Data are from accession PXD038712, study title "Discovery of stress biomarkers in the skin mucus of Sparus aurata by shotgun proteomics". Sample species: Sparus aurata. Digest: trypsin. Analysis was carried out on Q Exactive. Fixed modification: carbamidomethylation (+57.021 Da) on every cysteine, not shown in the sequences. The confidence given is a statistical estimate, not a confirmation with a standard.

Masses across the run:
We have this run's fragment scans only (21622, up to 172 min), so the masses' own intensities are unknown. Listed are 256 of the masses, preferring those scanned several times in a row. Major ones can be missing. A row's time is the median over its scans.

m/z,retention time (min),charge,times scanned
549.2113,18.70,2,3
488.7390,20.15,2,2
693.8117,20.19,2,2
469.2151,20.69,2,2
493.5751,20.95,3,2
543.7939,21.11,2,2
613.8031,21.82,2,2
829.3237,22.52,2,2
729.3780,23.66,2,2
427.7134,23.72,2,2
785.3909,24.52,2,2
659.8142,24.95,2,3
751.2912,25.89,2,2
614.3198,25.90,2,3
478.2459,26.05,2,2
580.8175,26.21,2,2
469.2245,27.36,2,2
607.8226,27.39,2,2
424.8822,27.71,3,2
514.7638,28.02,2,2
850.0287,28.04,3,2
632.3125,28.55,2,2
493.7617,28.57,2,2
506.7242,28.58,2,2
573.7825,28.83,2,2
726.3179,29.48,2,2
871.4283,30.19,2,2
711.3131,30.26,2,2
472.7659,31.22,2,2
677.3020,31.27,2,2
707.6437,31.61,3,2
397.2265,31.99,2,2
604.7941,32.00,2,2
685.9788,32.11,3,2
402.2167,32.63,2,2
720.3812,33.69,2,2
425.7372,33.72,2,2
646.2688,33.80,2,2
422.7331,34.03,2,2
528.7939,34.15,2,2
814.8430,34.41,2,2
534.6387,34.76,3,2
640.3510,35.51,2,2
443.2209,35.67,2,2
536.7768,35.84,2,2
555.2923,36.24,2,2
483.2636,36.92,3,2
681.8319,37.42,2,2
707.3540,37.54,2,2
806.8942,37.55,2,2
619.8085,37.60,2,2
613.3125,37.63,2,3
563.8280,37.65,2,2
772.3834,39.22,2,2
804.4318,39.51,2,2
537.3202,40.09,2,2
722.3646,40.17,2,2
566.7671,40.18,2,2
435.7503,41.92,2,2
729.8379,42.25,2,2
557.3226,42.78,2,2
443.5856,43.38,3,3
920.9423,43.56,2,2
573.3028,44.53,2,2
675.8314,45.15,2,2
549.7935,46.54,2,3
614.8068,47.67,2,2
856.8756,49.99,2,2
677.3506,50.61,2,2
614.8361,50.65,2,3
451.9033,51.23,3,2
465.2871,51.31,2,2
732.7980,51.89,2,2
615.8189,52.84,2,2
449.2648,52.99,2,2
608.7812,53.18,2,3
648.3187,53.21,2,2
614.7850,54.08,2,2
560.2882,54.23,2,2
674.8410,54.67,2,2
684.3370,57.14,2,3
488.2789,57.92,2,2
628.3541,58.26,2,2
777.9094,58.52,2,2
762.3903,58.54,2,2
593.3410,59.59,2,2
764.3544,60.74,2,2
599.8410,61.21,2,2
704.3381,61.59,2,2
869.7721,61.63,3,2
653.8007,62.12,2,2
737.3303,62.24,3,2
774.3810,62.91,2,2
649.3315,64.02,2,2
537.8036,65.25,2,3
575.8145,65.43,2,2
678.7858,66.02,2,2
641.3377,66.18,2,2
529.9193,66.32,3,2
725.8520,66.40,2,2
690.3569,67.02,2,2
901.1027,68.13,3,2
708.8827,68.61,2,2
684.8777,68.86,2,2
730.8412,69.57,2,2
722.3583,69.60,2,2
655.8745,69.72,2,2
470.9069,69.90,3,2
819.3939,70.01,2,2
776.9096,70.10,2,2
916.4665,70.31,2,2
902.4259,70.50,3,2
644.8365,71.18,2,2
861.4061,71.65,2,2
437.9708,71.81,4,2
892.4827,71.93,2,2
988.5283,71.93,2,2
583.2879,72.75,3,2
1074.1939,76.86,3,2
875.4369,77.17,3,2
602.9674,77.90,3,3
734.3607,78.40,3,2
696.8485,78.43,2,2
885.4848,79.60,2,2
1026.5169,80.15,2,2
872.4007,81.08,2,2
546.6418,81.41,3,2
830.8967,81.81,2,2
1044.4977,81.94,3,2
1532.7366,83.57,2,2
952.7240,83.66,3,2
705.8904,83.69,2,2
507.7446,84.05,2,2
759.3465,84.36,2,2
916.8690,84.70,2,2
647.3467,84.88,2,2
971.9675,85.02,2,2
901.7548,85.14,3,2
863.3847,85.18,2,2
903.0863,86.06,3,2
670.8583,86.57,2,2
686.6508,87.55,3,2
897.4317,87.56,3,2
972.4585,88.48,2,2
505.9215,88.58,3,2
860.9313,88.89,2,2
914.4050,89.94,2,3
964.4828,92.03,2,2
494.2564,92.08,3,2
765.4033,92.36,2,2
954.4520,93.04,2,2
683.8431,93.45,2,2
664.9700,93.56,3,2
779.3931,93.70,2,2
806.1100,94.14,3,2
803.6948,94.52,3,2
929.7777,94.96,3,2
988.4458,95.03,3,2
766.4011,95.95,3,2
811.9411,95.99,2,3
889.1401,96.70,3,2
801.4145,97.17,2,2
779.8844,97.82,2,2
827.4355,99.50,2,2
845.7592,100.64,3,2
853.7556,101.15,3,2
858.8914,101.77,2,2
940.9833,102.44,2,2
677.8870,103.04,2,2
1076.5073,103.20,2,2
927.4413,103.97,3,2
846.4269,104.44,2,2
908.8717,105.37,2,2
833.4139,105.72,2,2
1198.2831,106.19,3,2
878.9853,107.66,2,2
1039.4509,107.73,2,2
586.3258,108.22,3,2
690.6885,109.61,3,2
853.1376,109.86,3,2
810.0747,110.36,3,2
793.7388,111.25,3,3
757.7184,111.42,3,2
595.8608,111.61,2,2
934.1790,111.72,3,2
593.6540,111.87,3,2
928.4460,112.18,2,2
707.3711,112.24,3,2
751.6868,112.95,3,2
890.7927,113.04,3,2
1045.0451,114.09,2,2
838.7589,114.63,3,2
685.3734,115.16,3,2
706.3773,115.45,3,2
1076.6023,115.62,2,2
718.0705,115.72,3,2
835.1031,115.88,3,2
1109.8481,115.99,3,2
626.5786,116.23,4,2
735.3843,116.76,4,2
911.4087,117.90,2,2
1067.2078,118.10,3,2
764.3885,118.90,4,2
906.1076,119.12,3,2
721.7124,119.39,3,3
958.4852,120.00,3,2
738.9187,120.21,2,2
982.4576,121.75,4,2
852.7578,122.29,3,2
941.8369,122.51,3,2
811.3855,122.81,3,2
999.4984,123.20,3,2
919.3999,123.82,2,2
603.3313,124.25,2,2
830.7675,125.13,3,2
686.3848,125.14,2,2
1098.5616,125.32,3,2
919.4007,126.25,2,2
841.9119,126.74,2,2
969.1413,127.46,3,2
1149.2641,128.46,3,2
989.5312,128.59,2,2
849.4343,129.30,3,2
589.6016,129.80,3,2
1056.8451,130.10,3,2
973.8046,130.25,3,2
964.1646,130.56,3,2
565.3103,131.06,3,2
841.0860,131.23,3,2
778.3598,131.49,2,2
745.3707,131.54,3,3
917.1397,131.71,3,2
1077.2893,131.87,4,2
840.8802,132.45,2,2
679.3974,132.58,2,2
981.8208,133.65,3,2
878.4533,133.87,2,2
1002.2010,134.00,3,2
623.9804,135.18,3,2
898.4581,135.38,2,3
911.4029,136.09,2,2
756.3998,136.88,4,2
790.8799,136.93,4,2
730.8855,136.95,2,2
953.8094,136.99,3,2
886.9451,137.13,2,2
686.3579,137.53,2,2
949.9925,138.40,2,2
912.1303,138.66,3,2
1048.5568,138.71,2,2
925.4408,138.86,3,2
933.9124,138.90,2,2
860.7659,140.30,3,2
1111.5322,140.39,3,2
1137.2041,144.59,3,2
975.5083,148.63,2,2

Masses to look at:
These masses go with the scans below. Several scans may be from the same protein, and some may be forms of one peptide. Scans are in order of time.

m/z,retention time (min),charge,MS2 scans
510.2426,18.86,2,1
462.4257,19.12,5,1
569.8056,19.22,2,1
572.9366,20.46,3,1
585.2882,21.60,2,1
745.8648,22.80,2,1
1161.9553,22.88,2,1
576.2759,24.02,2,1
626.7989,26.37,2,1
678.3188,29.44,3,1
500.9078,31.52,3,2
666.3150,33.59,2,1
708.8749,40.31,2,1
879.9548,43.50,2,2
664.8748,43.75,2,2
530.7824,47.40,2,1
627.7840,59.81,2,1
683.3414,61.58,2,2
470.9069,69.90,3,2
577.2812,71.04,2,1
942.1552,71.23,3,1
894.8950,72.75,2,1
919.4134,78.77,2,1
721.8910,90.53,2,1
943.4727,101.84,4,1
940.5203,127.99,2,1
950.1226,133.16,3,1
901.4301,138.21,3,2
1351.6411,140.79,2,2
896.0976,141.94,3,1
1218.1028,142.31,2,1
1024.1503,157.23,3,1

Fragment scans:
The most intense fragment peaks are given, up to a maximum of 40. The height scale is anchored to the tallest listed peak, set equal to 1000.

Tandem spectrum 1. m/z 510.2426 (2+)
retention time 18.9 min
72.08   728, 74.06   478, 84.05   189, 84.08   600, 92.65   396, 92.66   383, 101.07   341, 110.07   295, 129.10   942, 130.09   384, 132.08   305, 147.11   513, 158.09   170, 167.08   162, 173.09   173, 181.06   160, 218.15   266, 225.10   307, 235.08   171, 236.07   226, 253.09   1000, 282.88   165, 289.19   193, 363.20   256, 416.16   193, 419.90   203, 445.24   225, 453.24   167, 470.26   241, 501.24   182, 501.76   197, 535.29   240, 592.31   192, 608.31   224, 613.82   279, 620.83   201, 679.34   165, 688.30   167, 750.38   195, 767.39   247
Match: DHYESVAAK, 99%
Peak annotations:
72.08   728 <imm. V>, 74.06   478 <unassigned>, 84.05   189 <imm. E-18>, 84.08   600 <imm. K-17>, 92.65   396 <unassigned>, 92.66   383 <unassigned>, 101.07   341 <unassigned>, 110.07   295 <imm. H>, 129.10   942 <y1-18>, 130.09   384 <y1-17>, 132.08   305 <unassigned>, 147.11   513 <y1>, 158.09   170 <unassigned>, 167.08   162 <unassigned>, 173.09   173 <unassigned>, 181.06   160 <unassigned>, 218.15   266 <y2>, 225.10   307 <a2>, 235.08   171 <b2-18>, 236.07   226 <unassigned>, 253.09   1000 <b2>, 282.88   165 <unassigned>, 289.19   193 <y3>, 363.20   256 <unassigned>, 416.16   193 <b3>, 419.90   203 <unassigned>, 445.24   225 <unassigned>, 453.24   167 <unassigned>, 470.26   241 <unassigned>, 501.24   182 <prec-18(2+)>, 501.76   197 <unassigned>, 535.29   240 <unassigned>, 592.31   192 <unassigned>, 608.31   224 <unassigned>, 613.82   279 <unassigned>, 620.83   201 <unassigned>, 679.34   165 <unassigned>, 688.30   167 <unassigned>, 750.38   195 <unassigned>, 767.39   247 <y7>

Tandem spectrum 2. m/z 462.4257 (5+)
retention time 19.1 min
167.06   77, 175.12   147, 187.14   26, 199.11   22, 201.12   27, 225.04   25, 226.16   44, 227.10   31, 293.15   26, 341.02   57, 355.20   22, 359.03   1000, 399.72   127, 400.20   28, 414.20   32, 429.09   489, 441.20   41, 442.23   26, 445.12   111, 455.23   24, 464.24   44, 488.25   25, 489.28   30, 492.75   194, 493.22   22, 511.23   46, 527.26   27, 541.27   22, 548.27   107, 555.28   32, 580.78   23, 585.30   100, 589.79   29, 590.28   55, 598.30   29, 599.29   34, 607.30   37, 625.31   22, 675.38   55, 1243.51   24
Match: KPEGDGSRPQGSQGEGRPPTDR, 90%
Peak annotations:
167.06   77 <unassigned>, 175.12   147 <y1>, 187.14   26 <unassigned>, 199.11   22 <unassigned>, 201.12   27 <unassigned>, 225.04   25 <unassigned>, 226.16   44 <b2>, 227.10   31 <unassigned>, 293.15   26 <y5(2+)>, 341.02   57 <unassigned>, 355.20   22 <b3>, 359.03   1000 <unassigned>, 399.72   127 <y7(2+)>, 400.20   28 <internal GEGR>, 414.20   32 <b8(2+)>, 429.09   489 <unassigned>, 441.20   41 <unassigned>, 442.23   26 <unassigned>, 445.12   111 <unassigned>, 455.23   24 <y8-18(2+)>, 464.24   44 <y8(2+)>, 488.25   25 <y4>, 489.28   30 <unassigned>, 492.75   194 <y9(2+)>, 493.22   22 <unassigned>, 511.23   46 <unassigned>, 527.26   27 <unassigned>, 541.27   22 <unassigned>, 548.27   107 <y10-17(2+)>, 555.28   32 <b11(2+)>, 580.78   23 <unassigned>, 585.30   100 <y5>, 589.79   29 <b12-18(2+)>, 590.28   55 <unassigned>, 598.30   29 <unassigned>, 599.29   34 <unassigned>, 607.30   37 <unassigned>, 625.31   22 <unassigned>, 675.38   55 <unassigned>, 1243.51   24 <unassigned>

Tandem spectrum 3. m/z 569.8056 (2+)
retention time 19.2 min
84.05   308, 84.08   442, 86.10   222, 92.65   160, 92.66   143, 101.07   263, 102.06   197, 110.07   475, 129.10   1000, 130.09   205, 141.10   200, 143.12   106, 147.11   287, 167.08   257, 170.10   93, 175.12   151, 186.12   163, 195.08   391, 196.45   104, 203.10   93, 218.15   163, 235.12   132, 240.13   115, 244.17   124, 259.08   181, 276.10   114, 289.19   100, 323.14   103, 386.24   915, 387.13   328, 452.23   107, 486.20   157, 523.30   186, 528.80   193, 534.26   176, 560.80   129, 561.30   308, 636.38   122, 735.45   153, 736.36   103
Match: QM(ox)QVLHPAAK, 99%
Peak annotations:
84.05   308 <imm. Q-17>, 84.08   442 <imm. K-17>, 86.10   222 <imm. L/I>, 92.65   160 <unassigned>, 92.66   143 <unassigned>, 101.07   263 <a1>, 102.06   197 <unassigned>, 110.07   475 <imm. H>, 129.10   1000 <y1-18>, 130.09   205 <y1-17>, 141.10   200 <unassigned>, 143.12   106 <unassigned>, 147.11   287 <y1>, 167.08   257 <unassigned>, 170.10   93 <unassigned>, 175.12   151 <unassigned>, 186.12   163 <unassigned>, 195.08   391 <unassigned>, 196.45   104 <unassigned>, 203.10   93 <unassigned>, 218.15   163 <y2>, 235.12   132 <internal HP>, 240.13   115 <internal PAA>, 244.17   124 <unassigned>, 259.08   181 <b2-17>, 276.10   114 <b2>, 289.19   100 <y3>, 323.14   103 <unassigned>, 386.24   915 <y4>, 387.13   328 <b3-17>, 452.23   107 <b8-18(2+)>, 486.20   157 <b4-17>, 523.30   186 <y5>, 528.80   193 <unassigned>, 534.26   176 <unassigned>, 560.80   129 <prec-18(2+)>, 561.30   308 <unassigned>, 636.38   122 <y6>, 735.45   153 <y7>, 736.36   103 <unassigned>

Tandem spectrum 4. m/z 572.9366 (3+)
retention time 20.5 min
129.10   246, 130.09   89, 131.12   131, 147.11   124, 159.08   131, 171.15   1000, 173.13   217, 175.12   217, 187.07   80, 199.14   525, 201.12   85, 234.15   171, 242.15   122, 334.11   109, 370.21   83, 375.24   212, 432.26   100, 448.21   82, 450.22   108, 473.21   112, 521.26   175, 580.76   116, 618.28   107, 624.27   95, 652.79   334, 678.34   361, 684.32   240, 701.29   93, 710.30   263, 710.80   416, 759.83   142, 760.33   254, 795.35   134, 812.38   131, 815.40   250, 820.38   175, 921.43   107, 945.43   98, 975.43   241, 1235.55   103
Match: VVVDGSGQCHSTDTVR, 99%
Peak annotations:
129.10   246 <unassigned>, 130.09   89 <unassigned>, 131.12   131 <unassigned>, 147.11   124 <unassigned>, 159.08   131 <unassigned>, 171.15   1000 <a2>, 173.13   217 <internal TV-28>, 175.12   217 <y1>, 187.07   80 <unassigned>, 199.14   525 <b2>, 201.12   85 <internal TV>, 234.15   171 <unassigned>, 242.15   122 <unassigned>, 334.11   109 <unassigned>, 370.21   83 <unassigned>, 375.24   212 <y3>, 432.26   100 <unassigned>, 448.21   82 <unassigned>, 450.22   108 <unassigned>, 473.21   112 <unassigned>, 521.26   175 <unassigned>, 580.76   116 <y10(2+)>, 618.28   107 <unassigned>, 624.27   95 <y11(2+)>, 652.79   334 <y12(2+)>, 678.34   361 <y6>, 684.32   240 <unassigned>, 701.29   93 <y13-18(2+)>, 710.30   263 <y13(2+)>, 710.80   416 <y13(2+) 13C>, 759.83   142 <y14(2+)>, 760.33   254 <y14(2+) 13C>, 795.35   134 <unassigned>, 812.38   131 <unassigned>, 815.40   250 <y7>, 820.38   175 <unassigned>, 921.43   107 <unassigned>, 945.43   98 <unassigned>, 975.43   241 <y8>, 1235.55   103 <unassigned>

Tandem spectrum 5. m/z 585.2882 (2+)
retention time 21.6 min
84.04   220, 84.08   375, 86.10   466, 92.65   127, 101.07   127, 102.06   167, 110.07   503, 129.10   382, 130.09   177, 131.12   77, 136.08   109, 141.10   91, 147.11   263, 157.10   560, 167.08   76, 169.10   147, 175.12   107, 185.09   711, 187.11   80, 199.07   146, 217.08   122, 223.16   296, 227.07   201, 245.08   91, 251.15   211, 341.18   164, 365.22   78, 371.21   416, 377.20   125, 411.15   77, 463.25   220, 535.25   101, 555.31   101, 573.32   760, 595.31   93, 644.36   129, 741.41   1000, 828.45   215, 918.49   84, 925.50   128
Match: EDPSPAPVTEK, 99%
Peak annotations:
84.04   220 <imm. E-18>, 84.08   375 <imm. K-17>, 86.10   466 <unassigned>, 92.65   127 <unassigned>, 101.07   127 <unassigned>, 102.06   167 <a1>, 110.07   503 <unassigned>, 129.10   382 <y1-18>, 130.09   177 <y1-17>, 131.12   77 <unassigned>, 136.08   109 <unassigned>, 141.10   91 <internal PA-28>, 147.11   263 <y1>, 157.10   560 <internal PS-28>, 167.08   76 <internal PS-18>, 169.10   147 <internal PA>, 175.12   107 <unassigned>, 185.09   711 <internal PS>, 187.11   80 <unassigned>, 199.07   146 <unassigned>, 217.08   122 <a2>, 223.16   296 <unassigned>, 227.07   201 <b2-18>, 245.08   91 <b2>, 251.15   211 <unassigned>, 341.18   164 <unassigned>, 365.22   78 <internal PAPV>, 371.21   416 <y7(2+)>, 377.20   125 <y3>, 411.15   77 <b4-18>, 463.25   220 <y9(2+)>, 535.25   101 <unassigned>, 555.31   101 <y5-18>, 573.32   760 <y5>, 595.31   93 <internal PAPVTE>, 644.36   129 <y6>, 741.41   1000 <y7>, 828.45   215 <y8>, 918.49   84 <unassigned>, 925.50   128 <y9>

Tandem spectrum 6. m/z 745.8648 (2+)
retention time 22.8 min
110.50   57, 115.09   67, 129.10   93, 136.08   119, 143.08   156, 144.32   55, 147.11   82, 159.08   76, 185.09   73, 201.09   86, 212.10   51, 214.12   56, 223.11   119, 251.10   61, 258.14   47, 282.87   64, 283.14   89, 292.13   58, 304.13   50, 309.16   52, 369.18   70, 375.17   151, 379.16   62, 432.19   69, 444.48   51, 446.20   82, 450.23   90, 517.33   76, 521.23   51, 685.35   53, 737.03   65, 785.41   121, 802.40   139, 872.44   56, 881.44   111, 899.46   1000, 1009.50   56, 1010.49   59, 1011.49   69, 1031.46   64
Match: AAASYQPPNTGAGASK, 90%
Peak annotations:
110.50   57 <unassigned>, 115.09   67 <a2>, 129.10   93 <y1-18>, 136.08   119 <imm. Y>, 143.08   156 <b2>, 144.32   55 <unassigned>, 147.11   82 <y1>, 159.08   76 <internal AS>, 185.09   73 <unassigned>, 201.09   86 <unassigned>, 212.10   51 <internal PN>, 214.12   56 <b3>, 223.11   119 <internal SY-28>, 251.10   61 <internal SY>, 258.14   47 <unassigned>, 282.87   64 <unassigned>, 283.14   89 <b4-18>, 292.13   58 <internal YQ>, 304.13   50 <unassigned>, 309.16   52 <internal PPN>, 369.18   70 <unassigned>, 375.17   151 <unassigned>, 379.16   62 <internal SYQ>, 432.19   69 <unassigned>, 444.48   51 <unassigned>, 446.20   82 <b5-18>, 450.23   90 <y10(2+)>, 517.33   76 <unassigned>, 521.23   51 <unassigned>, 685.35   53 <unassigned>, 737.03   65 <unassigned>, 785.41   121 <unassigned>, 802.40   139 <y9>, 872.44   56 <unassigned>, 881.44   111 <y10-18>, 899.46   1000 <y10>, 1009.50   56 <y11-18>, 1010.49   59 <y11-17>, 1011.49   69 <y11-17 13C>, 1031.46   64 <unassigned>

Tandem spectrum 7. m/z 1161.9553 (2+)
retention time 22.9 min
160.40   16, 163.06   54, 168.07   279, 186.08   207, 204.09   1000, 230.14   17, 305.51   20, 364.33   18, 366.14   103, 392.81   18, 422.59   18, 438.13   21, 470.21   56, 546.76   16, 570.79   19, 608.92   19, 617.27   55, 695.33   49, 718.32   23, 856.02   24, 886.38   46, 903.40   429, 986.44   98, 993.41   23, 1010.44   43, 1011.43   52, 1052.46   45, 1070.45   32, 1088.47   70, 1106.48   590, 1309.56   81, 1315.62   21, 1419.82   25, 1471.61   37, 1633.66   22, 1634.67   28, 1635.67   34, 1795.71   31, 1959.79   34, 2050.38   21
Match: no reliable match

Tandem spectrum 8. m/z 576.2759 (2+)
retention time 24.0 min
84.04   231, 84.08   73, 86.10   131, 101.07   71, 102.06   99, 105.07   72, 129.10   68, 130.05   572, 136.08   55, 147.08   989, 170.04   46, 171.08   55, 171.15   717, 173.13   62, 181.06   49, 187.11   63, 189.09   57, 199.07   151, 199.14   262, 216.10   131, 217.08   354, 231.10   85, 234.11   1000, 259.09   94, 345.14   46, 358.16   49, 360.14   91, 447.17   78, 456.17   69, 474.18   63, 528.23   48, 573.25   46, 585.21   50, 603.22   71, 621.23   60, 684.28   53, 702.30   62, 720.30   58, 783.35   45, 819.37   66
Match: VVSSSTEEVSQ, 80% or other, 20%
Peak annotations:
84.04   231 <imm. E-18>, 84.08   73 <unassigned>, 86.10   131 <unassigned>, 101.07   71 <imm. Q>, 102.06   99 <imm. E>, 105.07   72 <unassigned>, 129.10   68 <unassigned>, 130.05   572 <y1-17>, 136.08   55 <unassigned>, 147.08   989 <y1>, 170.04   46 <unassigned>, 171.08   55 <internal ST-18>, 171.15   717 <a2>, 173.13   62 <unassigned>, 181.06   49 <unassigned>, 187.11   63 <internal VS>, 189.09   57 <internal ST>, 199.07   151 <unassigned>, 199.14   262 <b2>, 216.10   131 <y2-18>, 217.08   354 <y2-17>, 231.10   85 <internal TE>, 234.11   1000 <y2>, 259.09   94 <internal EE>, 345.14   46 <unassigned>, 358.16   49 <internal EEV>, 360.14   91 <internal TEE>, 447.17   78 <internal STEE>, 456.17   69 <unassigned>, 474.18   63 <unassigned>, 528.23   48 <unassigned>, 573.25   46 <y5-18>, 585.21   50 <unassigned>, 603.22   71 <unassigned>, 621.23   60 <unassigned>, 684.28   53 <unassigned>, 702.30   62 <unassigned>, 720.30   58 <unassigned>, 783.35   45 <unassigned>, 819.37   66 <b8>

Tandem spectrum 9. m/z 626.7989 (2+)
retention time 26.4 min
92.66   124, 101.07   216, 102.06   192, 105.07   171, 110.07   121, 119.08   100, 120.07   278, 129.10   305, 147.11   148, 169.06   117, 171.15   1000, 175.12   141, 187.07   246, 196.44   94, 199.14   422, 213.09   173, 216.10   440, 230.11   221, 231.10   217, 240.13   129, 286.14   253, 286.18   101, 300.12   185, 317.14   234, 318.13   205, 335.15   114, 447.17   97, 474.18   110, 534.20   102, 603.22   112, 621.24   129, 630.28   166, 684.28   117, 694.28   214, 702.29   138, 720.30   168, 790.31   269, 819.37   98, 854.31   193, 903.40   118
Match: VVSSSTEEVSQT, 85% or other, 15%
Peak annotations:
92.66   124 <unassigned>, 101.07   216 <imm. Q>, 102.06   192 <y1-18>, 105.07   171 <unassigned>, 110.07   121 <unassigned>, 119.08   100 <unassigned>, 120.07   278 <y1>, 129.10   305 <unassigned>, 147.11   148 <unassigned>, 169.06   117 <unassigned>, 171.15   1000 <a2>, 175.12   141 <unassigned>, 187.07   246 <unassigned>, 196.44   94 <unassigned>, 199.14   422 <b2>, 213.09   173 <unassigned>, 216.10   440 <unassigned>, 230.11   221 <y2-18>, 231.10   217 <y2-17>, 240.13   129 <unassigned>, 286.14   253 <unassigned>, 286.18   101 <b3>, 300.12   185 <unassigned>, 317.14   234 <y3-18>, 318.13   205 <y3-17>, 335.15   114 <y3>, 447.17   97 <internal STEE>, 474.18   110 <unassigned>, 534.20   102 <unassigned>, 603.22   112 <unassigned>, 621.24   129 <unassigned>, 630.28   166 <unassigned>, 684.28   117 <unassigned>, 694.28   214 <unassigned>, 702.29   138 <unassigned>, 720.30   168 <unassigned>, 790.31   269 <unassigned>, 819.37   98 <b8>, 854.31   193 <unassigned>, 903.40   118 <unassigned>

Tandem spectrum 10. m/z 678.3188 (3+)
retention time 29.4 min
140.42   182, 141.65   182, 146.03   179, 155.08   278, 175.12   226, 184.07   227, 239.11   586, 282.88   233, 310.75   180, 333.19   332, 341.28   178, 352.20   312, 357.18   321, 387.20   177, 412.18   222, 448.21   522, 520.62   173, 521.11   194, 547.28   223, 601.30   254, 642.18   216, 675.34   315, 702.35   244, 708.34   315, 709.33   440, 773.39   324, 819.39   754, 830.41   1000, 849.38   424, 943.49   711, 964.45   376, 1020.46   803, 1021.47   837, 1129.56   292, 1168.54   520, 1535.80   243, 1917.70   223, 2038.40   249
Match: THLENNR(cit)FGGSGSQVDSAR, 80% or THLENN(deam)RFGGSGSQVDSAR, 10% or THLEN(deam)NRFGGSGSQVDSAR, 5%
Peak annotations for the first candidate:
140.42   182 <unassigned>, 141.65   182 <unassigned>, 146.03   179 <unassigned>, 155.08   278 <unassigned>, 175.12   226 <y1>, 184.07   227 <unassigned>, 239.11   586 <b2>, 282.88   233 <unassigned>, 310.75   180 <unassigned>, 333.19   332 <y3>, 341.28   178 <unassigned>, 352.20   312 <b3>, 357.18   321 <internal LEN>, 387.20   177 <unassigned>, 412.18   222 <unassigned>, 448.21   522 <y4>, 520.62   173 <unassigned>, 521.11   194 <unassigned>, 547.28   223 <y5>, 601.30   254 <unassigned>, 642.18   216 <unassigned>, 675.34   315 <y6>, 702.35   244 <unassigned>, 708.34   315 <unassigned>, 709.33   440 <b6>, 773.39   324 <unassigned>, 819.39   754 <y8>, 830.41   1000 <unassigned>, 849.38   424 <b7-17>, 943.49   711 <unassigned>, 964.45   376 <unassigned>, 1020.46   803 <y11>, 1021.47   837 <y11 13C>, 1129.56   292 <unassigned>, 1168.54   520 <unassigned>, 1535.80   243 <unassigned>, 1917.70   223 <unassigned>, 2038.40   249 <unassigned>

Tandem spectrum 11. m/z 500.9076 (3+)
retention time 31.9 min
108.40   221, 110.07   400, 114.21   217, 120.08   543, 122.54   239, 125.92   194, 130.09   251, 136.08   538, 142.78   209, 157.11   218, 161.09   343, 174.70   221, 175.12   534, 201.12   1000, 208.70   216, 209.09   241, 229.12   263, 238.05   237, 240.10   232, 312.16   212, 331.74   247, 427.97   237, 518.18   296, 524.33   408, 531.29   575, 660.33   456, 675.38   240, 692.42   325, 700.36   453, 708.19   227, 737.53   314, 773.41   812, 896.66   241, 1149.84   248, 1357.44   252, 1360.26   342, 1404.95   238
Match: unidentified

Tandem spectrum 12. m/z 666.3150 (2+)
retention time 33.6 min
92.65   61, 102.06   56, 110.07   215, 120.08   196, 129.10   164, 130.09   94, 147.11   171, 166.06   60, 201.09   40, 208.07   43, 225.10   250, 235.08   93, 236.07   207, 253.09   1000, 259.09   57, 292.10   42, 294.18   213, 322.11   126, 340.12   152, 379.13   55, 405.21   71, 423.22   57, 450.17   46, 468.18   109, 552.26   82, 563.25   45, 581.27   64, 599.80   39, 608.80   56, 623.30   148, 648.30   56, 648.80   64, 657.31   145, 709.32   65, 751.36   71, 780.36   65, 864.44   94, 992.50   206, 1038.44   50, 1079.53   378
Match: DHSGALQAEEFK, 99%
Peak annotations:
92.65   61 <unassigned>, 102.06   56 <imm. E>, 110.07   215 <imm. H>, 120.08   196 <imm. F>, 129.10   164 <y1-18>, 130.09   94 <y1-17>, 147.11   171 <y1>, 166.06   60 <unassigned>, 201.09   40 <internal AE>, 208.07   43 <unassigned>, 225.10   250 <a2>, 235.08   93 <b2-18>, 236.07   207 <unassigned>, 253.09   1000 <b2>, 259.09   57 <internal EE>, 292.10   42 <unassigned>, 294.18   213 <y2>, 322.11   126 <b3-18>, 340.12   152 <b3>, 379.13   55 <b4-18>, 405.21   71 <y3-18>, 423.22   57 <y3>, 450.17   46 <b5-18>, 468.18   109 <b5>, 552.26   82 <y4>, 563.25   45 <b6-18>, 581.27   64 <b6>, 599.80   39 <y11-18(2+)>, 608.80   56 <y11(2+)>, 623.30   148 <y5>, 648.30   56 <unassigned>, 648.80   64 <unassigned>, 657.31   145 <prec-18(2+)>, 709.32   65 <b7>, 751.36   71 <y6>, 780.36   65 <b8>, 864.44   94 <y7>, 992.50   206 <y9>, 1038.44   50 <b10>, 1079.53   378 <y10>

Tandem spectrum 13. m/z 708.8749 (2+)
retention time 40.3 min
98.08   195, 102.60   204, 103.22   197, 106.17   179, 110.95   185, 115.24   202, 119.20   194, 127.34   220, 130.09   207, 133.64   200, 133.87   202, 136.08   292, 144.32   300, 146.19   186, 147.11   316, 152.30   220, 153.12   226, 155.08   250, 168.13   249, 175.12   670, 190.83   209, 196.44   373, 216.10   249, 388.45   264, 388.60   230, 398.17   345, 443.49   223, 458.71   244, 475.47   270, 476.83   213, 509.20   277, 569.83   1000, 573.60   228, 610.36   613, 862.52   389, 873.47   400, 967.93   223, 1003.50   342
Match: unidentified

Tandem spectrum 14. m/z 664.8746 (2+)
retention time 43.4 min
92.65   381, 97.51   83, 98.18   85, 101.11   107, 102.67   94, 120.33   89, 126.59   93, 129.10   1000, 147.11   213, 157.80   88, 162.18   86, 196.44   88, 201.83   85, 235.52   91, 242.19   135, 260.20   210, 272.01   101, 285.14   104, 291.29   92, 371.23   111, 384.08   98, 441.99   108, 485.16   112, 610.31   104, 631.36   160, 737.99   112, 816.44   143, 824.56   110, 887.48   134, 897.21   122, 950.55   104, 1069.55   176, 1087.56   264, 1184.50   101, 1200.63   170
Match: KLEAANAELELK, 99%
Peak annotations:
92.65   381 <unassigned>, 97.51   83 <unassigned>, 98.18   85 <unassigned>, 101.11   107 <a1>, 102.67   94 <unassigned>, 120.33   89 <unassigned>, 126.59   93 <unassigned>, 129.10   1000 <y1-18>, 147.11   213 <y1>, 157.80   88 <unassigned>, 162.18   86 <unassigned>, 196.44   88 <unassigned>, 201.83   85 <unassigned>, 235.52   91 <unassigned>, 242.19   135 <b2>, 260.20   210 <y2>, 272.01   101 <unassigned>, 285.14   104 <unassigned>, 291.29   92 <unassigned>, 371.23   111 <b3>, 384.08   98 <unassigned>, 441.99   108 <unassigned>, 485.16   112 <unassigned>, 610.31   104 <b6-17>, 631.36   160 <y5>, 737.99   112 <unassigned>, 816.44   143 <y7>, 824.56   110 <unassigned>, 887.48   134 <y8>, 897.21   122 <unassigned>, 950.55   104 <unassigned>, 1069.55   176 <b10>, 1087.56   264 <y10>, 1184.50   101 <unassigned>, 1200.63   170 <y11>

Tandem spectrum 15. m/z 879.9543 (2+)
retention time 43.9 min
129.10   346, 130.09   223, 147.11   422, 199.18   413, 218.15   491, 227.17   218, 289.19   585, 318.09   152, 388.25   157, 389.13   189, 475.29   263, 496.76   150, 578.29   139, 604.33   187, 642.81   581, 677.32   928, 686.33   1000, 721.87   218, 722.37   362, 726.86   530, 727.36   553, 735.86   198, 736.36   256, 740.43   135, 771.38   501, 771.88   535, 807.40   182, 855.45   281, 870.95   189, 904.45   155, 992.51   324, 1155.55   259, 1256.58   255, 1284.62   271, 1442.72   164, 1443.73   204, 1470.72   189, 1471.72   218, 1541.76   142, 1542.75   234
Compared with scan 1, the neutral mass is about 739.42 Da heavier. The peaks in common include scan 1's y1, y2 and y3. Shifted by that mass: that scan's b2 to 992.51 (b8 here).
Match: IIEEVRDHYESVAAK, 99%
Peak annotations:
129.10   346 <y1-18>, 130.09   223 <y1-17>, 147.11   422 <y1>, 199.18   413 <a2>, 218.15   491 <y2>, 227.17   218 <b2>, 289.19   585 <y3>, 318.09   152 <unassigned>, 388.25   157 <y4>, 389.13   189 <unassigned>, 475.29   263 <y5>, 496.76   150 <b8(2+)>, 578.29   139 <b9(2+)>, 604.33   187 <y6>, 642.81   581 <b10(2+)>, 677.32   928 <b11-18(2+)>, 686.33   1000 <b11(2+)>, 721.87   218 <unassigned>, 722.37   362 <unassigned>, 726.86   530 <b12-18(2+)>, 727.36   553 <b12-18(2+) 13C>, 735.86   198 <b12(2+)>, 736.36   256 <b12(2+) 13C>, 740.43   135 <b6>, 771.38   501 <b13(2+)>, 771.88   535 <b13(2+) 13C>, 807.40   182 <unassigned>, 855.45   281 <b7>, 870.95   189 <prec-18(2+)>, 904.45   155 <y8>, 992.51   324 <b8>, 1155.55   259 <unassigned>, 1256.58   255 <unassigned>, 1284.62   271 <b10>, 1442.72   164 <a12>, 1443.73   204 <a12 13C>, 1470.72   189 <b12>, 1471.72   218 <b12 13C>, 1541.76   142 <b13>, 1542.75   234 <b13 13C>

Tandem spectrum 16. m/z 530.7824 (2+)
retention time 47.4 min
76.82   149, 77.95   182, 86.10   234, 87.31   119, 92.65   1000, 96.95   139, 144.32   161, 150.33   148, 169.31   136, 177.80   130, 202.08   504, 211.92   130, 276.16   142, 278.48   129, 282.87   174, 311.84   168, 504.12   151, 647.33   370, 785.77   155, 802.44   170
Match: SNLVGCALAR, 60% or other, 40%
Peak annotations:
76.82   149 <unassigned>, 77.95   182 <unassigned>, 86.10   234 <imm. L/I>, 87.31   119 <unassigned>, 92.65   1000 <unassigned>, 96.95   139 <unassigned>, 144.32   161 <unassigned>, 150.33   148 <unassigned>, 169.31   136 <unassigned>, 177.80   130 <unassigned>, 202.08   504 <b2>, 211.92   130 <unassigned>, 276.16   142 <unassigned>, 278.48   129 <unassigned>, 282.87   174 <unassigned>, 311.84   168 <unassigned>, 504.12   151 <unassigned>, 647.33   370 <y6>, 785.77   155 <unassigned>, 802.44   170 <unassigned>

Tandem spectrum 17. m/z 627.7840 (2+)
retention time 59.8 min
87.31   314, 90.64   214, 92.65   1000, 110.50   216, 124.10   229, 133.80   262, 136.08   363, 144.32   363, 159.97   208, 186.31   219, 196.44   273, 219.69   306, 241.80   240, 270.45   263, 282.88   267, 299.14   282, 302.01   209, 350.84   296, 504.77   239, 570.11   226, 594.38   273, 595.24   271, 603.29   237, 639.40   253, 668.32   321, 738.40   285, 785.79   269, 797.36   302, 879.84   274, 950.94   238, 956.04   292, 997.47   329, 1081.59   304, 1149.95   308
Match: CPSLEQYAMR, 90%
Peak annotations:
87.31   314 <unassigned>, 90.64   214 <unassigned>, 92.65   1000 <unassigned>, 110.50   216 <unassigned>, 124.10   229 <unassigned>, 133.80   262 <unassigned>, 136.08   363 <imm. Y>, 144.32   363 <unassigned>, 159.97   208 <unassigned>, 186.31   219 <unassigned>, 196.44   273 <unassigned>, 219.69   306 <unassigned>, 241.80   240 <unassigned>, 270.45   263 <unassigned>, 282.88   267 <unassigned>, 299.14   282 <unassigned>, 302.01   209 <unassigned>, 350.84   296 <unassigned>, 504.77   239 <unassigned>, 570.11   226 <unassigned>, 594.38   273 <unassigned>, 595.24   271 <unassigned>, 603.29   237 <unassigned>, 639.40   253 <unassigned>, 668.32   321 <y5>, 738.40   285 <unassigned>, 785.79   269 <unassigned>, 797.36   302 <y6>, 879.84   274 <unassigned>, 950.94   238 <unassigned>, 956.04   292 <unassigned>, 997.47   329 <y8>, 1081.59   304 <unassigned>, 1149.95   308 <unassigned>

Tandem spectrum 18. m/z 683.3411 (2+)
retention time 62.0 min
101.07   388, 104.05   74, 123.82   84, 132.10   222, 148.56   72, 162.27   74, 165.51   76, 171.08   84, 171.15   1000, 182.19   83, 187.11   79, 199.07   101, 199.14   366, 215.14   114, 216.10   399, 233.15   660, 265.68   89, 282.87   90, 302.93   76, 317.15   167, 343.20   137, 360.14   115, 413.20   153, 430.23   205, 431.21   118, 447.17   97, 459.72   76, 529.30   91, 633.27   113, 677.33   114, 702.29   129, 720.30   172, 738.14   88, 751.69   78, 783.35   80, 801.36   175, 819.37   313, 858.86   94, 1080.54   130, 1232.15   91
Relative to scan 9, this peptide measures about 113.08 Da heavier. Recurring here: that scan's b2 and b8. Moved by the same mass: that scan's y1 to 233.15 (y2 here).
Match: VVSSSTEEVSQTL, 90%
Peak annotations:
101.07   388 <imm. Q>, 104.05   74 <unassigned>, 123.82   84 <unassigned>, 132.10   222 <y1>, 148.56   72 <unassigned>, 162.27   74 <unassigned>, 165.51   76 <unassigned>, 171.08   84 <unassigned>, 171.15   1000 <a2>, 182.19   83 <unassigned>, 187.11   79 <internal VS>, 199.07   101 <unassigned>, 199.14   366 <b2>, 215.14   114 <y2-18>, 216.10   399 <internal SQ>, 233.15   660 <y2>, 265.68   89 <unassigned>, 282.87   90 <unassigned>, 302.93   76 <unassigned>, 317.15   167 <internal SQT>, 343.20   137 <y3-18>, 360.14   115 <internal TEE>, 413.20   153 <unassigned>, 430.23   205 <y4-18>, 431.21   118 <y4-17>, 447.17   97 <internal STEE>, 459.72   76 <unassigned>, 529.30   91 <y5-18>, 633.27   113 <unassigned>, 677.33   114 <unassigned>, 702.29   129 <unassigned>, 720.30   172 <unassigned>, 738.14   88 <unassigned>, 751.69   78 <unassigned>, 783.35   80 <unassigned>, 801.36   175 <b8-18>, 819.37   313 <b8>, 858.86   94 <unassigned>, 1080.54   130 <unassigned>, 1232.15   91 <unassigned>

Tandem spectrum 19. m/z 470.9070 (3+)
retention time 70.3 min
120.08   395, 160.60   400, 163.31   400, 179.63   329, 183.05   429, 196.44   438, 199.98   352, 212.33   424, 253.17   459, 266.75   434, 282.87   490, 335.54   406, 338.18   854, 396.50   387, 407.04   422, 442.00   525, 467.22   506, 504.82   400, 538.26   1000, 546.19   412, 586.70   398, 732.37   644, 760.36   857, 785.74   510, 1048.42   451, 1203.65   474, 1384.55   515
Match: TRLEMEIAEYR, 90%
Peak annotations:
120.08   395 <unassigned>, 160.60   400 <unassigned>, 163.31   400 <unassigned>, 179.63   329 <unassigned>, 183.05   429 <unassigned>, 196.44   438 <unassigned>, 199.98   352 <unassigned>, 212.33   424 <unassigned>, 253.17   459 <unassigned>, 266.75   434 <unassigned>, 282.87   490 <unassigned>, 335.54   406 <unassigned>, 338.18   854 <y2>, 396.50   387 <unassigned>, 407.04   422 <unassigned>, 442.00   525 <unassigned>, 467.22   506 <y3>, 504.82   400 <unassigned>, 538.26   1000 <y4>, 546.19   412 <unassigned>, 586.70   398 <unassigned>, 732.37   644 <a6>, 760.36   857 <b6>, 785.74   510 <unassigned>, 1048.42   451 <unassigned>, 1203.65   474 <unassigned>, 1384.55   515 <unassigned>

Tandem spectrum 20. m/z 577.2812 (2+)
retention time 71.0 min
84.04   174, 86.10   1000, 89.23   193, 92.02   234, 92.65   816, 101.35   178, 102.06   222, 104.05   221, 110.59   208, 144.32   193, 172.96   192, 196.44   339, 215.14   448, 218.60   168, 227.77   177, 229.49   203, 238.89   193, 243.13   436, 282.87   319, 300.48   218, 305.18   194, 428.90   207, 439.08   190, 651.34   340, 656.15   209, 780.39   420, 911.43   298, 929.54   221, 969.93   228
Match: LEMEIAEYR, 90%
Peak annotations:
84.04   174 <unassigned>, 86.10   1000 <imm. L/I>, 89.23   193 <unassigned>, 92.02   234 <unassigned>, 92.65   816 <unassigned>, 101.35   178 <unassigned>, 102.06   222 <imm. E>, 104.05   221 <imm. M>, 110.59   208 <unassigned>, 144.32   193 <unassigned>, 172.96   192 <unassigned>, 196.44   339 <unassigned>, 215.14   448 <a2>, 218.60   168 <unassigned>, 227.77   177 <unassigned>, 229.49   203 <unassigned>, 238.89   193 <unassigned>, 243.13   436 <b2>, 282.87   319 <unassigned>, 300.48   218 <unassigned>, 305.18   194 <unassigned>, 428.90   207 <unassigned>, 439.08   190 <unassigned>, 651.34   340 <y5>, 656.15   209 <unassigned>, 780.39   420 <y6>, 911.43   298 <y7>, 929.54   221 <unassigned>, 969.93   228 <unassigned>

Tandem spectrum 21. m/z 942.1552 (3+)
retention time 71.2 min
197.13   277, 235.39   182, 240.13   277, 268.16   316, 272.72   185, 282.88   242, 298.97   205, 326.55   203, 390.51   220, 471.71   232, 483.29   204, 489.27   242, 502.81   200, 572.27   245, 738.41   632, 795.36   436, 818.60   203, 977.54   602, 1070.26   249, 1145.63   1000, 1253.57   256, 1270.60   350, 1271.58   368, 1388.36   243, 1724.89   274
Match: EPSSGQNIEVTQPVAAAPAPAAPSAPAAPK, 60% or other, 40%
Peak annotations:
197.13   277 <internal PV>, 235.39   182 <unassigned>, 240.13   277 <internal AAP>, 268.16   316 <internal PVA>, 272.72   185 <unassigned>, 282.88   242 <unassigned>, 298.97   205 <unassigned>, 326.55   203 <unassigned>, 390.51   220 <unassigned>, 471.71   232 <unassigned>, 483.29   204 <y5>, 489.27   242 <y11(2+)>, 502.81   200 <unassigned>, 572.27   245 <unassigned>, 738.41   632 <y8>, 795.36   436 <b8-18>, 818.60   203 <unassigned>, 977.54   602 <y11>, 1070.26   249 <unassigned>, 1145.63   1000 <y13>, 1253.57   256 <b12-17>, 1270.60   350 <b12>, 1271.58   368 <unassigned>, 1388.36   243 <unassigned>, 1724.89   274 <unassigned>

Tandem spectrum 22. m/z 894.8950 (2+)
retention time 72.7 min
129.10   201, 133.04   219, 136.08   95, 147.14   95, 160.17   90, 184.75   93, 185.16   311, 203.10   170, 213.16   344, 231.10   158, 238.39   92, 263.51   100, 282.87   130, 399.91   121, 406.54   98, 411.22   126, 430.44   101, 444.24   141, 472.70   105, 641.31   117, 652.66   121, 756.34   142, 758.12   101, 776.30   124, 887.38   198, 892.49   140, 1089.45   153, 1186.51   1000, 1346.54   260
Match: VLTECPAMMDTEYTK, 99%
Peak annotations:
129.10   201 <y1-18>, 133.04   219 <imm. C(cam)>, 136.08   95 <imm. Y>, 147.14   95 <unassigned>, 160.17   90 <unassigned>, 184.75   93 <unassigned>, 185.16   311 <a2>, 203.10   170 <internal TE-28>, 213.16   344 <b2>, 231.10   158 <internal TE>, 238.39   92 <unassigned>, 263.51   100 <unassigned>, 282.87   130 <unassigned>, 399.91   121 <unassigned>, 406.54   98 <unassigned>, 411.22   126 <y3>, 430.44   101 <unassigned>, 444.24   141 <unassigned>, 472.70   105 <unassigned>, 641.31   117 <y5>, 652.66   121 <unassigned>, 756.34   142 <y6>, 758.12   101 <unassigned>, 776.30   124 <unassigned>, 887.38   198 <y7>, 892.49   140 <unassigned>, 1089.45   153 <y9>, 1186.51   1000 <y10>, 1346.54   260 <y11>

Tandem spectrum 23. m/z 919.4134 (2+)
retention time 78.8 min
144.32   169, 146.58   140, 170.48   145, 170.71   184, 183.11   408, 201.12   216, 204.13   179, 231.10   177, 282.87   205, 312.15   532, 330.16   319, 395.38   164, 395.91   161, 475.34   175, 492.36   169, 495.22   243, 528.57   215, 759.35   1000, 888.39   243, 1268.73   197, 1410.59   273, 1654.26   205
Match: VTEVFDCVEPDDVEGK, 90%
Peak annotations:
144.32   169 <unassigned>, 146.58   140 <unassigned>, 170.48   145 <unassigned>, 170.71   184 <unassigned>, 183.11   408 <b2-18>, 201.12   216 <b2>, 204.13   179 <y2>, 231.10   177 <internal TE>, 282.87   205 <unassigned>, 312.15   532 <b3-18>, 330.16   319 <b3>, 395.38   164 <unassigned>, 395.91   161 <unassigned>, 475.34   175 <unassigned>, 492.36   169 <unassigned>, 495.22   243 <unassigned>, 528.57   215 <unassigned>, 759.35   1000 <y7>, 888.39   243 <y8>, 1268.73   197 <unassigned>, 1410.59   273 <unassigned>, 1654.26   205 <unassigned>

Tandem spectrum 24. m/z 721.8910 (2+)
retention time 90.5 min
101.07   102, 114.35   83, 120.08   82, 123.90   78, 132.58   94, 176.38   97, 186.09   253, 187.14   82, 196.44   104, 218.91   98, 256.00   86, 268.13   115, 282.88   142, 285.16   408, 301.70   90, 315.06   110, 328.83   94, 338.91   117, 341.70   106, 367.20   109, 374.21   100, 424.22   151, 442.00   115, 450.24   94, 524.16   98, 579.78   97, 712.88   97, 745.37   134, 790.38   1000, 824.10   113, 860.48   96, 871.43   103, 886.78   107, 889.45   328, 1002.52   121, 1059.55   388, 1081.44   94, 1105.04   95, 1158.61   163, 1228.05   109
Match: QGVVGIVPGFDQAR, 99%
Peak annotations:
101.07   102 <a1>, 114.35   83 <unassigned>, 120.08   82 <imm. F>, 123.90   78 <unassigned>, 132.58   94 <unassigned>, 176.38   97 <unassigned>, 186.09   253 <b2>, 187.14   82 <unassigned>, 196.44   104 <unassigned>, 218.91   98 <unassigned>, 256.00   86 <unassigned>, 268.13   115 <b3-17>, 282.88   142 <unassigned>, 285.16   408 <b3>, 301.70   90 <unassigned>, 315.06   110 <unassigned>, 328.83   94 <unassigned>, 338.91   117 <unassigned>, 341.70   106 <unassigned>, 367.20   109 <b4-17>, 374.21   100 <y3>, 424.22   151 <b5-17>, 442.00   115 <unassigned>, 450.24   94 <unassigned>, 524.16   98 <unassigned>, 579.78   97 <unassigned>, 712.88   97 <prec-18(2+)>, 745.37   134 <unassigned>, 790.38   1000 <y7>, 824.10   113 <unassigned>, 860.48   96 <unassigned>, 871.43   103 <y8-18>, 886.78   107 <unassigned>, 889.45   328 <y8>, 1002.52   121 <y9>, 1059.55   388 <y10>, 1081.44   94 <unassigned>, 1105.04   95 <unassigned>, 1158.61   163 <y11>, 1228.05   109 <unassigned>

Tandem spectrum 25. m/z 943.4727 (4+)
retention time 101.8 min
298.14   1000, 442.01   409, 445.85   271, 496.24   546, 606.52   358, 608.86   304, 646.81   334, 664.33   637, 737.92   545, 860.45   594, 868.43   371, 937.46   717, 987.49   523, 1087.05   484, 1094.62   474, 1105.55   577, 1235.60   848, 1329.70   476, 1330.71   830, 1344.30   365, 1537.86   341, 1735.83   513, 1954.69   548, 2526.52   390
Match: none found

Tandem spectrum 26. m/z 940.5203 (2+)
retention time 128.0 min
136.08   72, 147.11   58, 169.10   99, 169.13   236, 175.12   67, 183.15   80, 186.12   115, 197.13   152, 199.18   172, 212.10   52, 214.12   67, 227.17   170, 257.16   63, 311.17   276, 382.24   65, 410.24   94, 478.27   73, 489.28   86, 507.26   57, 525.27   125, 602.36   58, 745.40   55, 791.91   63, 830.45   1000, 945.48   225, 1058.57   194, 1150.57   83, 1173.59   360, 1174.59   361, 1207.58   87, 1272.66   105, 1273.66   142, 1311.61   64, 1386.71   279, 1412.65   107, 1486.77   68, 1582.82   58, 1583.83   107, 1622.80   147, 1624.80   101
Match: LFLDLLDREYLSAGVR, 90%
Peak annotations:
136.08   72 <imm. Y>, 147.11   58 <unassigned>, 169.10   99 <unassigned>, 169.13   236 <unassigned>, 175.12   67 <y1>, 183.15   80 <unassigned>, 186.12   115 <unassigned>, 197.13   152 <unassigned>, 199.18   172 <unassigned>, 212.10   52 <unassigned>, 214.12   67 <unassigned>, 227.17   170 <unassigned>, 257.16   63 <y2-17>, 311.17   276 <unassigned>, 382.24   65 <unassigned>, 410.24   94 <unassigned>, 478.27   73 <unassigned>, 489.28   86 <b4>, 507.26   57 <unassigned>, 525.27   125 <unassigned>, 602.36   58 <b5>, 745.40   55 <y13-17(2+)>, 791.91   63 <unassigned>, 830.45   1000 <b7>, 945.48   225 <unassigned>, 1058.57   194 <unassigned>, 1150.57   83 <unassigned>, 1173.59   360 <unassigned>, 1174.59   361 <unassigned>, 1207.58   87 <unassigned>, 1272.66   105 <unassigned>, 1273.66   142 <unassigned>, 1311.61   64 <unassigned>, 1386.71   279 <unassigned>, 1412.65   107 <unassigned>, 1486.77   68 <unassigned>, 1582.82   58 <unassigned>, 1583.83   107 <unassigned>, 1622.80   147 <unassigned>, 1624.80   101 <unassigned>

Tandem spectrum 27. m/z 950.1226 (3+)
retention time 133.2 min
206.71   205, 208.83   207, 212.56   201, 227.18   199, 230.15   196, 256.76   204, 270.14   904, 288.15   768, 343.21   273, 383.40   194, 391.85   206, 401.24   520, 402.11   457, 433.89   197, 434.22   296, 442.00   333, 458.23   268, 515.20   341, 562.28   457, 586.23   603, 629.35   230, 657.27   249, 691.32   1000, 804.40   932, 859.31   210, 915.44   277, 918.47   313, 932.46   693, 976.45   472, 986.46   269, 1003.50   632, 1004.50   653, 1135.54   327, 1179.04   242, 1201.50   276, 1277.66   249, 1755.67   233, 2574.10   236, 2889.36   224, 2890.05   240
Match: SSILLDVKPWDDETDMAQLEQCVR, 90%
Peak annotations:
206.71   205 <unassigned>, 208.83   207 <unassigned>, 212.56   201 <unassigned>, 227.18   199 <internal IL>, 230.15   196 <unassigned>, 256.76   204 <unassigned>, 270.14   904 <b3-18>, 288.15   768 <b3>, 343.21   273 <unassigned>, 383.40   194 <unassigned>, 391.85   206 <unassigned>, 401.24   520 <b4>, 402.11   457 <unassigned>, 433.89   197 <unassigned>, 434.22   296 <y3>, 442.00   333 <unassigned>, 458.23   268 <unassigned>, 515.20   341 <unassigned>, 562.28   457 <y4>, 586.23   603 <unassigned>, 629.35   230 <b6>, 657.27   249 <unassigned>, 691.32   1000 <y5>, 804.40   932 <y6>, 859.31   210 <unassigned>, 915.44   277 <y7-17>, 918.47   313 <unassigned>, 932.46   693 <y7>, 976.45   472 <unassigned>, 986.46   269 <y8-17>, 1003.50   632 <y8>, 1004.50   653 <y8 13C>, 1135.54   327 <b20-17(2+)>, 1179.04   242 <unassigned>, 1201.50   276 <unassigned>, 1277.66   249 <unassigned>, 1755.67   233 <unassigned>, 2574.10   236 <unassigned>, 2889.36   224 <unassigned>, 2890.05   240 <unassigned>

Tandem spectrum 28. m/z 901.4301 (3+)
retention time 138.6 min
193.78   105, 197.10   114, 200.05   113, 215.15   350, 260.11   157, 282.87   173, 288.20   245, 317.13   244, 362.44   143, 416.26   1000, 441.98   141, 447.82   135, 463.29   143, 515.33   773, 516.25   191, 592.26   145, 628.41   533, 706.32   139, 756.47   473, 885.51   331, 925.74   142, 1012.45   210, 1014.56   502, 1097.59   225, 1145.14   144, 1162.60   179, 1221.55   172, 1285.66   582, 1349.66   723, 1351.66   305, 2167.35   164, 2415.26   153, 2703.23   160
Match: YGMQLAGYQNQVGMM(ox)EEQLVQLR, 55% or YGMQLAGYQNQVGM(ox)MEEQLVQLR, 30%
Peak annotations for the first candidate:
193.78   105 <unassigned>, 197.10   114 <unassigned>, 200.05   113 <unassigned>, 215.15   350 <unassigned>, 260.11   157 <internal MQ>, 282.87   173 <unassigned>, 288.20   245 <y2>, 317.13   244 <internal GMQ>, 362.44   143 <unassigned>, 416.26   1000 <y3>, 441.98   141 <unassigned>, 447.82   135 <unassigned>, 463.29   143 <unassigned>, 515.33   773 <y4>, 516.25   191 <unassigned>, 592.26   145 <unassigned>, 628.41   533 <y5>, 706.32   139 <unassigned>, 756.47   473 <y6>, 885.51   331 <y7>, 925.74   142 <unassigned>, 1012.45   210 <b9>, 1014.56   502 <y8>, 1097.59   225 <y9-64>, 1145.14   144 <unassigned>, 1162.60   179 <unassigned>, 1221.55   172 <unassigned>, 1285.66   582 <y11-64>, 1349.66   723 <y11>, 1351.66   305 <unassigned>, 2167.35   164 <unassigned>, 2415.26   153 <unassigned>, 2703.23   160 <unassigned>

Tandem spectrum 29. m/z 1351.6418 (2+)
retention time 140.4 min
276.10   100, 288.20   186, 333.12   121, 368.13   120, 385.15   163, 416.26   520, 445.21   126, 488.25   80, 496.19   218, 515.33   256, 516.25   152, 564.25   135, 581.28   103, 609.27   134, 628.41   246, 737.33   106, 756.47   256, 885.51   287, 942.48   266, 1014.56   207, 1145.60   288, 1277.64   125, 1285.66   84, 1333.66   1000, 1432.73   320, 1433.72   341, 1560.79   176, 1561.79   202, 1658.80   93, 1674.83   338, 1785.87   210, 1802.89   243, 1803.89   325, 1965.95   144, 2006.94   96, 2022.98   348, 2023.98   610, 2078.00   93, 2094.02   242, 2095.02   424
Match: YGM(ox)QLAGYQNQVGMMEEQLVQLR, 99%
Peak annotations:
276.10   100 <internal M(ox)Q>, 288.20   186 <y2>, 333.12   121 <internal GM(ox)Q>, 368.13   120 <b3>, 385.15   163 <unassigned>, 416.26   520 <y3>, 445.21   126 <unassigned>, 488.25   80 <unassigned>, 496.19   218 <b4>, 515.33   256 <y4>, 516.25   152 <unassigned>, 564.25   135 <unassigned>, 581.28   103 <a5>, 609.27   134 <b5>, 628.41   246 <y5>, 737.33   106 <b7>, 756.47   256 <y6>, 885.51   287 <y7>, 942.48   266 <unassigned>, 1014.56   207 <y8>, 1145.60   288 <y9>, 1277.64   125 <unassigned>, 1285.66   84 <unassigned>, 1333.66   1000 <y11>, 1432.73   320 <y12>, 1433.72   341 <y12 13C>, 1560.79   176 <y13>, 1561.79   202 <y13 13C>, 1658.80   93 <unassigned>, 1674.83   338 <y14>, 1785.87   210 <y15-17>, 1802.89   243 <y15>, 1803.89   325 <y15 13C>, 1965.95   144 <y16>, 2006.94   96 <unassigned>, 2022.98   348 <y17>, 2023.98   610 <y17 13C>, 2078.00   93 <unassigned>, 2094.02   242 <y18>, 2095.02   424 <y18 13C>

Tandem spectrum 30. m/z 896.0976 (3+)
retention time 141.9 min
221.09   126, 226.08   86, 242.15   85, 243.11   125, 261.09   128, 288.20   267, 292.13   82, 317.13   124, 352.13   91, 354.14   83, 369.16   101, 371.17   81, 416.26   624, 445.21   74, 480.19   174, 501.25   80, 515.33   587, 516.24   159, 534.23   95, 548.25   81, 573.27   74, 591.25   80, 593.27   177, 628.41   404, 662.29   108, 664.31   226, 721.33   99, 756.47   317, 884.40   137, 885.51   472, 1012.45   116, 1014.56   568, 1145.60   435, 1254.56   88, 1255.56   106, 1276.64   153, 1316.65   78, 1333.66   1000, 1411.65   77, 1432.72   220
Relative to scan 29, this peptide measures about 16.00 Da lighter. Shared peaks include that scan's y4, y5, y6, y7, y8, y9, y11 and y12. Moved by the same mass: scan 29's b3 to 352.13, b4 to 480.19, b5 to 593.27, b7 to 721.33.
Match: YGMQLAGYQNQVGMMEEQLVQLR, 99%
Peak annotations:
221.09   126 <b2>, 226.08   86 <unassigned>, 242.15   85 <internal QL>, 243.11   125 <internal QN>, 261.09   128 <internal ME>, 288.20   267 <y2>, 292.13   82 <internal YQ>, 317.13   124 <internal GMQ>, 352.13   91 <b3>, 354.14   83 <unassigned>, 369.16   101 <unassigned>, 371.17   81 <internal QNQ>, 416.26   624 <y3>, 445.21   74 <unassigned>, 480.19   174 <b4>, 501.25   80 <unassigned>, 515.33   587 <y4>, 516.24   159 <unassigned>, 534.23   95 <internal YQNQ>, 548.25   81 <unassigned>, 573.27   74 <unassigned>, 591.25   80 <unassigned>, 593.27   177 <b5>, 628.41   404 <y5>, 662.29   108 <unassigned>, 664.31   226 <b6>, 721.33   99 <b7>, 756.47   317 <y6>, 884.40   137 <b8>, 885.51   472 <y7>, 1012.45   116 <b9>, 1014.56   568 <y8>, 1145.60   435 <y9>, 1254.56   88 <b11>, 1255.56   106 <b11 13C>, 1276.64   153 <y10>, 1316.65   78 <unassigned>, 1333.66   1000 <y11>, 1411.65   77 <unassigned>, 1432.72   220 <y12>

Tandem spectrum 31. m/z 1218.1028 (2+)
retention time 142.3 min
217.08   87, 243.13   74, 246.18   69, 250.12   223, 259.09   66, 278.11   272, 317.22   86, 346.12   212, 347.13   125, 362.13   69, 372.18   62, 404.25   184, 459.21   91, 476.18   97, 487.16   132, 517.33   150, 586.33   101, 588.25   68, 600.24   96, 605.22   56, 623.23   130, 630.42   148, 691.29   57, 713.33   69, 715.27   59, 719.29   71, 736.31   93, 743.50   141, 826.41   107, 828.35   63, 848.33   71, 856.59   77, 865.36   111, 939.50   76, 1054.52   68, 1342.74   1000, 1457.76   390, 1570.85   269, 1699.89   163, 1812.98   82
Match: NYSEELELDPNCDILLLSAVK, 99%
Peak annotations:
217.08   87 <internal SE>, 243.13   74 <internal EL>, 246.18   69 <y2>, 250.12   223 <a2>, 259.09   66 <internal EE>, 278.11   272 <b2>, 317.22   86 <y3>, 346.12   212 <internal SEE>, 347.13   125 <b3-18>, 362.13   69 <unassigned>, 372.18   62 <internal EEL>, 404.25   184 <y4>, 459.21   91 <internal SEEL>, 476.18   97 <b4-18>, 487.16   132 <internal DPNC>, 517.33   150 <y5>, 586.33   101 <unassigned>, 588.25   68 <unassigned>, 600.24   96 <internal PNCDI>, 605.22   56 <b5-18>, 623.23   130 <b5>, 630.42   148 <y6>, 691.29   57 <unassigned>, 713.33   69 <internal PNCDIL>, 715.27   59 <unassigned>, 719.29   71 <b6-17>, 736.31   93 <b6>, 743.50   141 <y7>, 826.41   107 <unassigned>, 828.35   63 <unassigned>, 848.33   71 <b7-17>, 856.59   77 <y8>, 865.36   111 <b7>, 939.50   76 <unassigned>, 1054.52   68 <unassigned>, 1342.74   1000 <y12>, 1457.76   390 <y13>, 1570.85   269 <y14>, 1699.89   163 <y15>, 1812.98   82 <y16>

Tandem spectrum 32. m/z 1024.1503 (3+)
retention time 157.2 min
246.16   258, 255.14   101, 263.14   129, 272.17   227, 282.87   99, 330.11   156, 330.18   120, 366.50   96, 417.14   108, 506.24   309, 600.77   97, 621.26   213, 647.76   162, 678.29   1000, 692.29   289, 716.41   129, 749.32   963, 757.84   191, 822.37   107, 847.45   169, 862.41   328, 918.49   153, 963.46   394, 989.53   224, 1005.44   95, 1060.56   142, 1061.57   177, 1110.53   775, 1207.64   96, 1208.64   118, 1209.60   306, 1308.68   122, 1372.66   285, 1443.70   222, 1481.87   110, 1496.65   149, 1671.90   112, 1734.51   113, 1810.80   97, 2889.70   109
Match: ESMSDLSNTYTTALLAYVFTLAGDMEAR, 90%
Peak annotations:
246.16   258 <y2>, 255.14   101 <unassigned>, 263.14   129 <internal YV>, 272.17   227 <unassigned>, 282.87   99 <unassigned>, 330.11   156 <b3-18>, 330.18   120 <unassigned>, 366.50   96 <unassigned>, 417.14   108 <b4-18>, 506.24   309 <y4>, 600.77   97 <unassigned>, 621.26   213 <y5>, 647.76   162 <unassigned>, 678.29   1000 <y6>, 692.29   289 <unassigned>, 716.41   129 <unassigned>, 749.32   963 <y7>, 757.84   191 <unassigned>, 822.37   107 <unassigned>, 847.45   169 <unassigned>, 862.41   328 <y8>, 918.49   153 <unassigned>, 963.46   394 <y9>, 989.53   224 <unassigned>, 1005.44   95 <unassigned>, 1060.56   142 <unassigned>, 1061.57   177 <unassigned>, 1110.53   775 <y10>, 1207.64   96 <unassigned>, 1208.64   118 <unassigned>, 1209.60   306 <y11>, 1308.68   122 <unassigned>, 1372.66   285 <y12>, 1443.70   222 <y13>, 1481.87   110 <unassigned>, 1496.65   149 <b14-18>, 1671.90   112 <unassigned>, 1734.51   113 <unassigned>, 1810.80   97 <unassigned>, 2889.70   109 <unassigned>

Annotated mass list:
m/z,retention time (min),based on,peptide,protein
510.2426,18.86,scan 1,DHYESVAAK,"Keratin, type I cytoskeletal 13-like (A0A671WEC4) (or a close relative)"
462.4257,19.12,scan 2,KPEGDGSRPQGSQGEGRPPTDR,SERBP1
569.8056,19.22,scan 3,QM(ox)QVLHPAAK,CCT4
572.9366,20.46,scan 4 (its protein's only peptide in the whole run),VVVDGSGQCHSTDTVR,SMURF2 (rests on one peptide)
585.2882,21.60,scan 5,EDPSPAPVTEK,znf185
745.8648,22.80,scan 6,AAASYQPPNTGAGASK,sh3yl1
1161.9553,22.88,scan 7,unassigned,-
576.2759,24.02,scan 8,VVSSSTEEVSQ (uncertain),"Keratin, type I cytoskeletal 13-like (A0A671WEC4) (or a close relative), if the peptide is right"
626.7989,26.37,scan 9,VVSSSTEEVSQT,"Keratin, type I cytoskeletal 13-like (A0A671WEC4) (or a close relative)"
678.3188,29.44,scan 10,THLENNR(cit)FGGSGSQVDSAR (site uncertain),PSMD2
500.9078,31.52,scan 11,unassigned,-
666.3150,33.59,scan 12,DHSGALQAEEFK,ACTN4
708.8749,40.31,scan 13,unassigned,-
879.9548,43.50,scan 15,IIEEVRDHYESVAAK,"Keratin, type I cytoskeletal 13-like (A0A671WEC4) (or a close relative)"
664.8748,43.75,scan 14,KLEAANAELELK,"Keratin, type I cytoskeletal 13-like (A0A671WEC4) (or a close relative)"
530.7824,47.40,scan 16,SNLVGCALAR (uncertain),"CRISP3, if the peptide is right"
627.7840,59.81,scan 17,CPSLEQYAMR,CCT5
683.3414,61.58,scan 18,VVSSSTEEVSQTL,"Keratin, type I cytoskeletal 13-like (A0A671WEC4) (or a close relative)"
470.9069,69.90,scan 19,TRLEMEIAEYR,"Keratin, type I cytoskeletal 13-like (A0A671WEC4) (or a close relative)"
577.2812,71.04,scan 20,LEMEIAEYR,"Keratin, type I cytoskeletal 13-like (A0A671WEC4) (or a close relative)"
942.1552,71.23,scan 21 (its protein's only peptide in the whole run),EPSSGQNIEVTQPVAAAPAPAAPSAPAAPK (uncertain),"CC2D1B, if the peptide is right (rests on one peptide)"
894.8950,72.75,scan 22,VLTECPAMMDTEYTK,CSE1L
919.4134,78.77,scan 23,VTEVFDCVEPDDVEGK,HAT1
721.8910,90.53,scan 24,QGVVGIVPGFDQAR,Si:ch211-210b2.2 (A0A671THX7)
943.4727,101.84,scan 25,unassigned,-
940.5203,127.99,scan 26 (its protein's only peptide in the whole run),LFLDLLDREYLSAGVR,AFAP1 (rests on one peptide)
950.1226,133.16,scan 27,SSILLDVKPWDDETDMAQLEQCVR,eef1da
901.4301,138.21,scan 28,YGMQLAGYQNQVGMM(ox)EEQLVQLR (site uncertain),"Keratin, type I cytoskeletal 13-like (A0A671WEC4) (or a close relative)"
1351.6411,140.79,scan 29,YGM(ox)QLAGYQNQVGMMEEQLVQLR,"Keratin, type I cytoskeletal 13-like (A0A671WEC4) (or a close relative)"
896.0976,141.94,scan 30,YGMQLAGYQNQVGMMEEQLVQLR,"Keratin, type I cytoskeletal 13-like (A0A671WEC4) (or a close relative)"
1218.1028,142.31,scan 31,NYSEELELDPNCDILLLSAVK,Interferon-induced protein 44-like (A0A671V4W5)
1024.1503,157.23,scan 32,ESMSDLSNTYTTALLAYVFTLAGDMEAR,Alpha-2-macroglobulin bait region domain-containing protein (A0A671UBV1)

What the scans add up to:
- Scans 1, 9, 14, 15, 18, 19, 20, 28, 29 and 30: 8 peptides of Keratin, type I cytoskeletal 13-like (LOC115575999, A0A671WEC4). These scans cover residues 119-130, 267-281, 350-372, 390-400 and 449-461 of its 461 residues. Scan 8 may belong here too.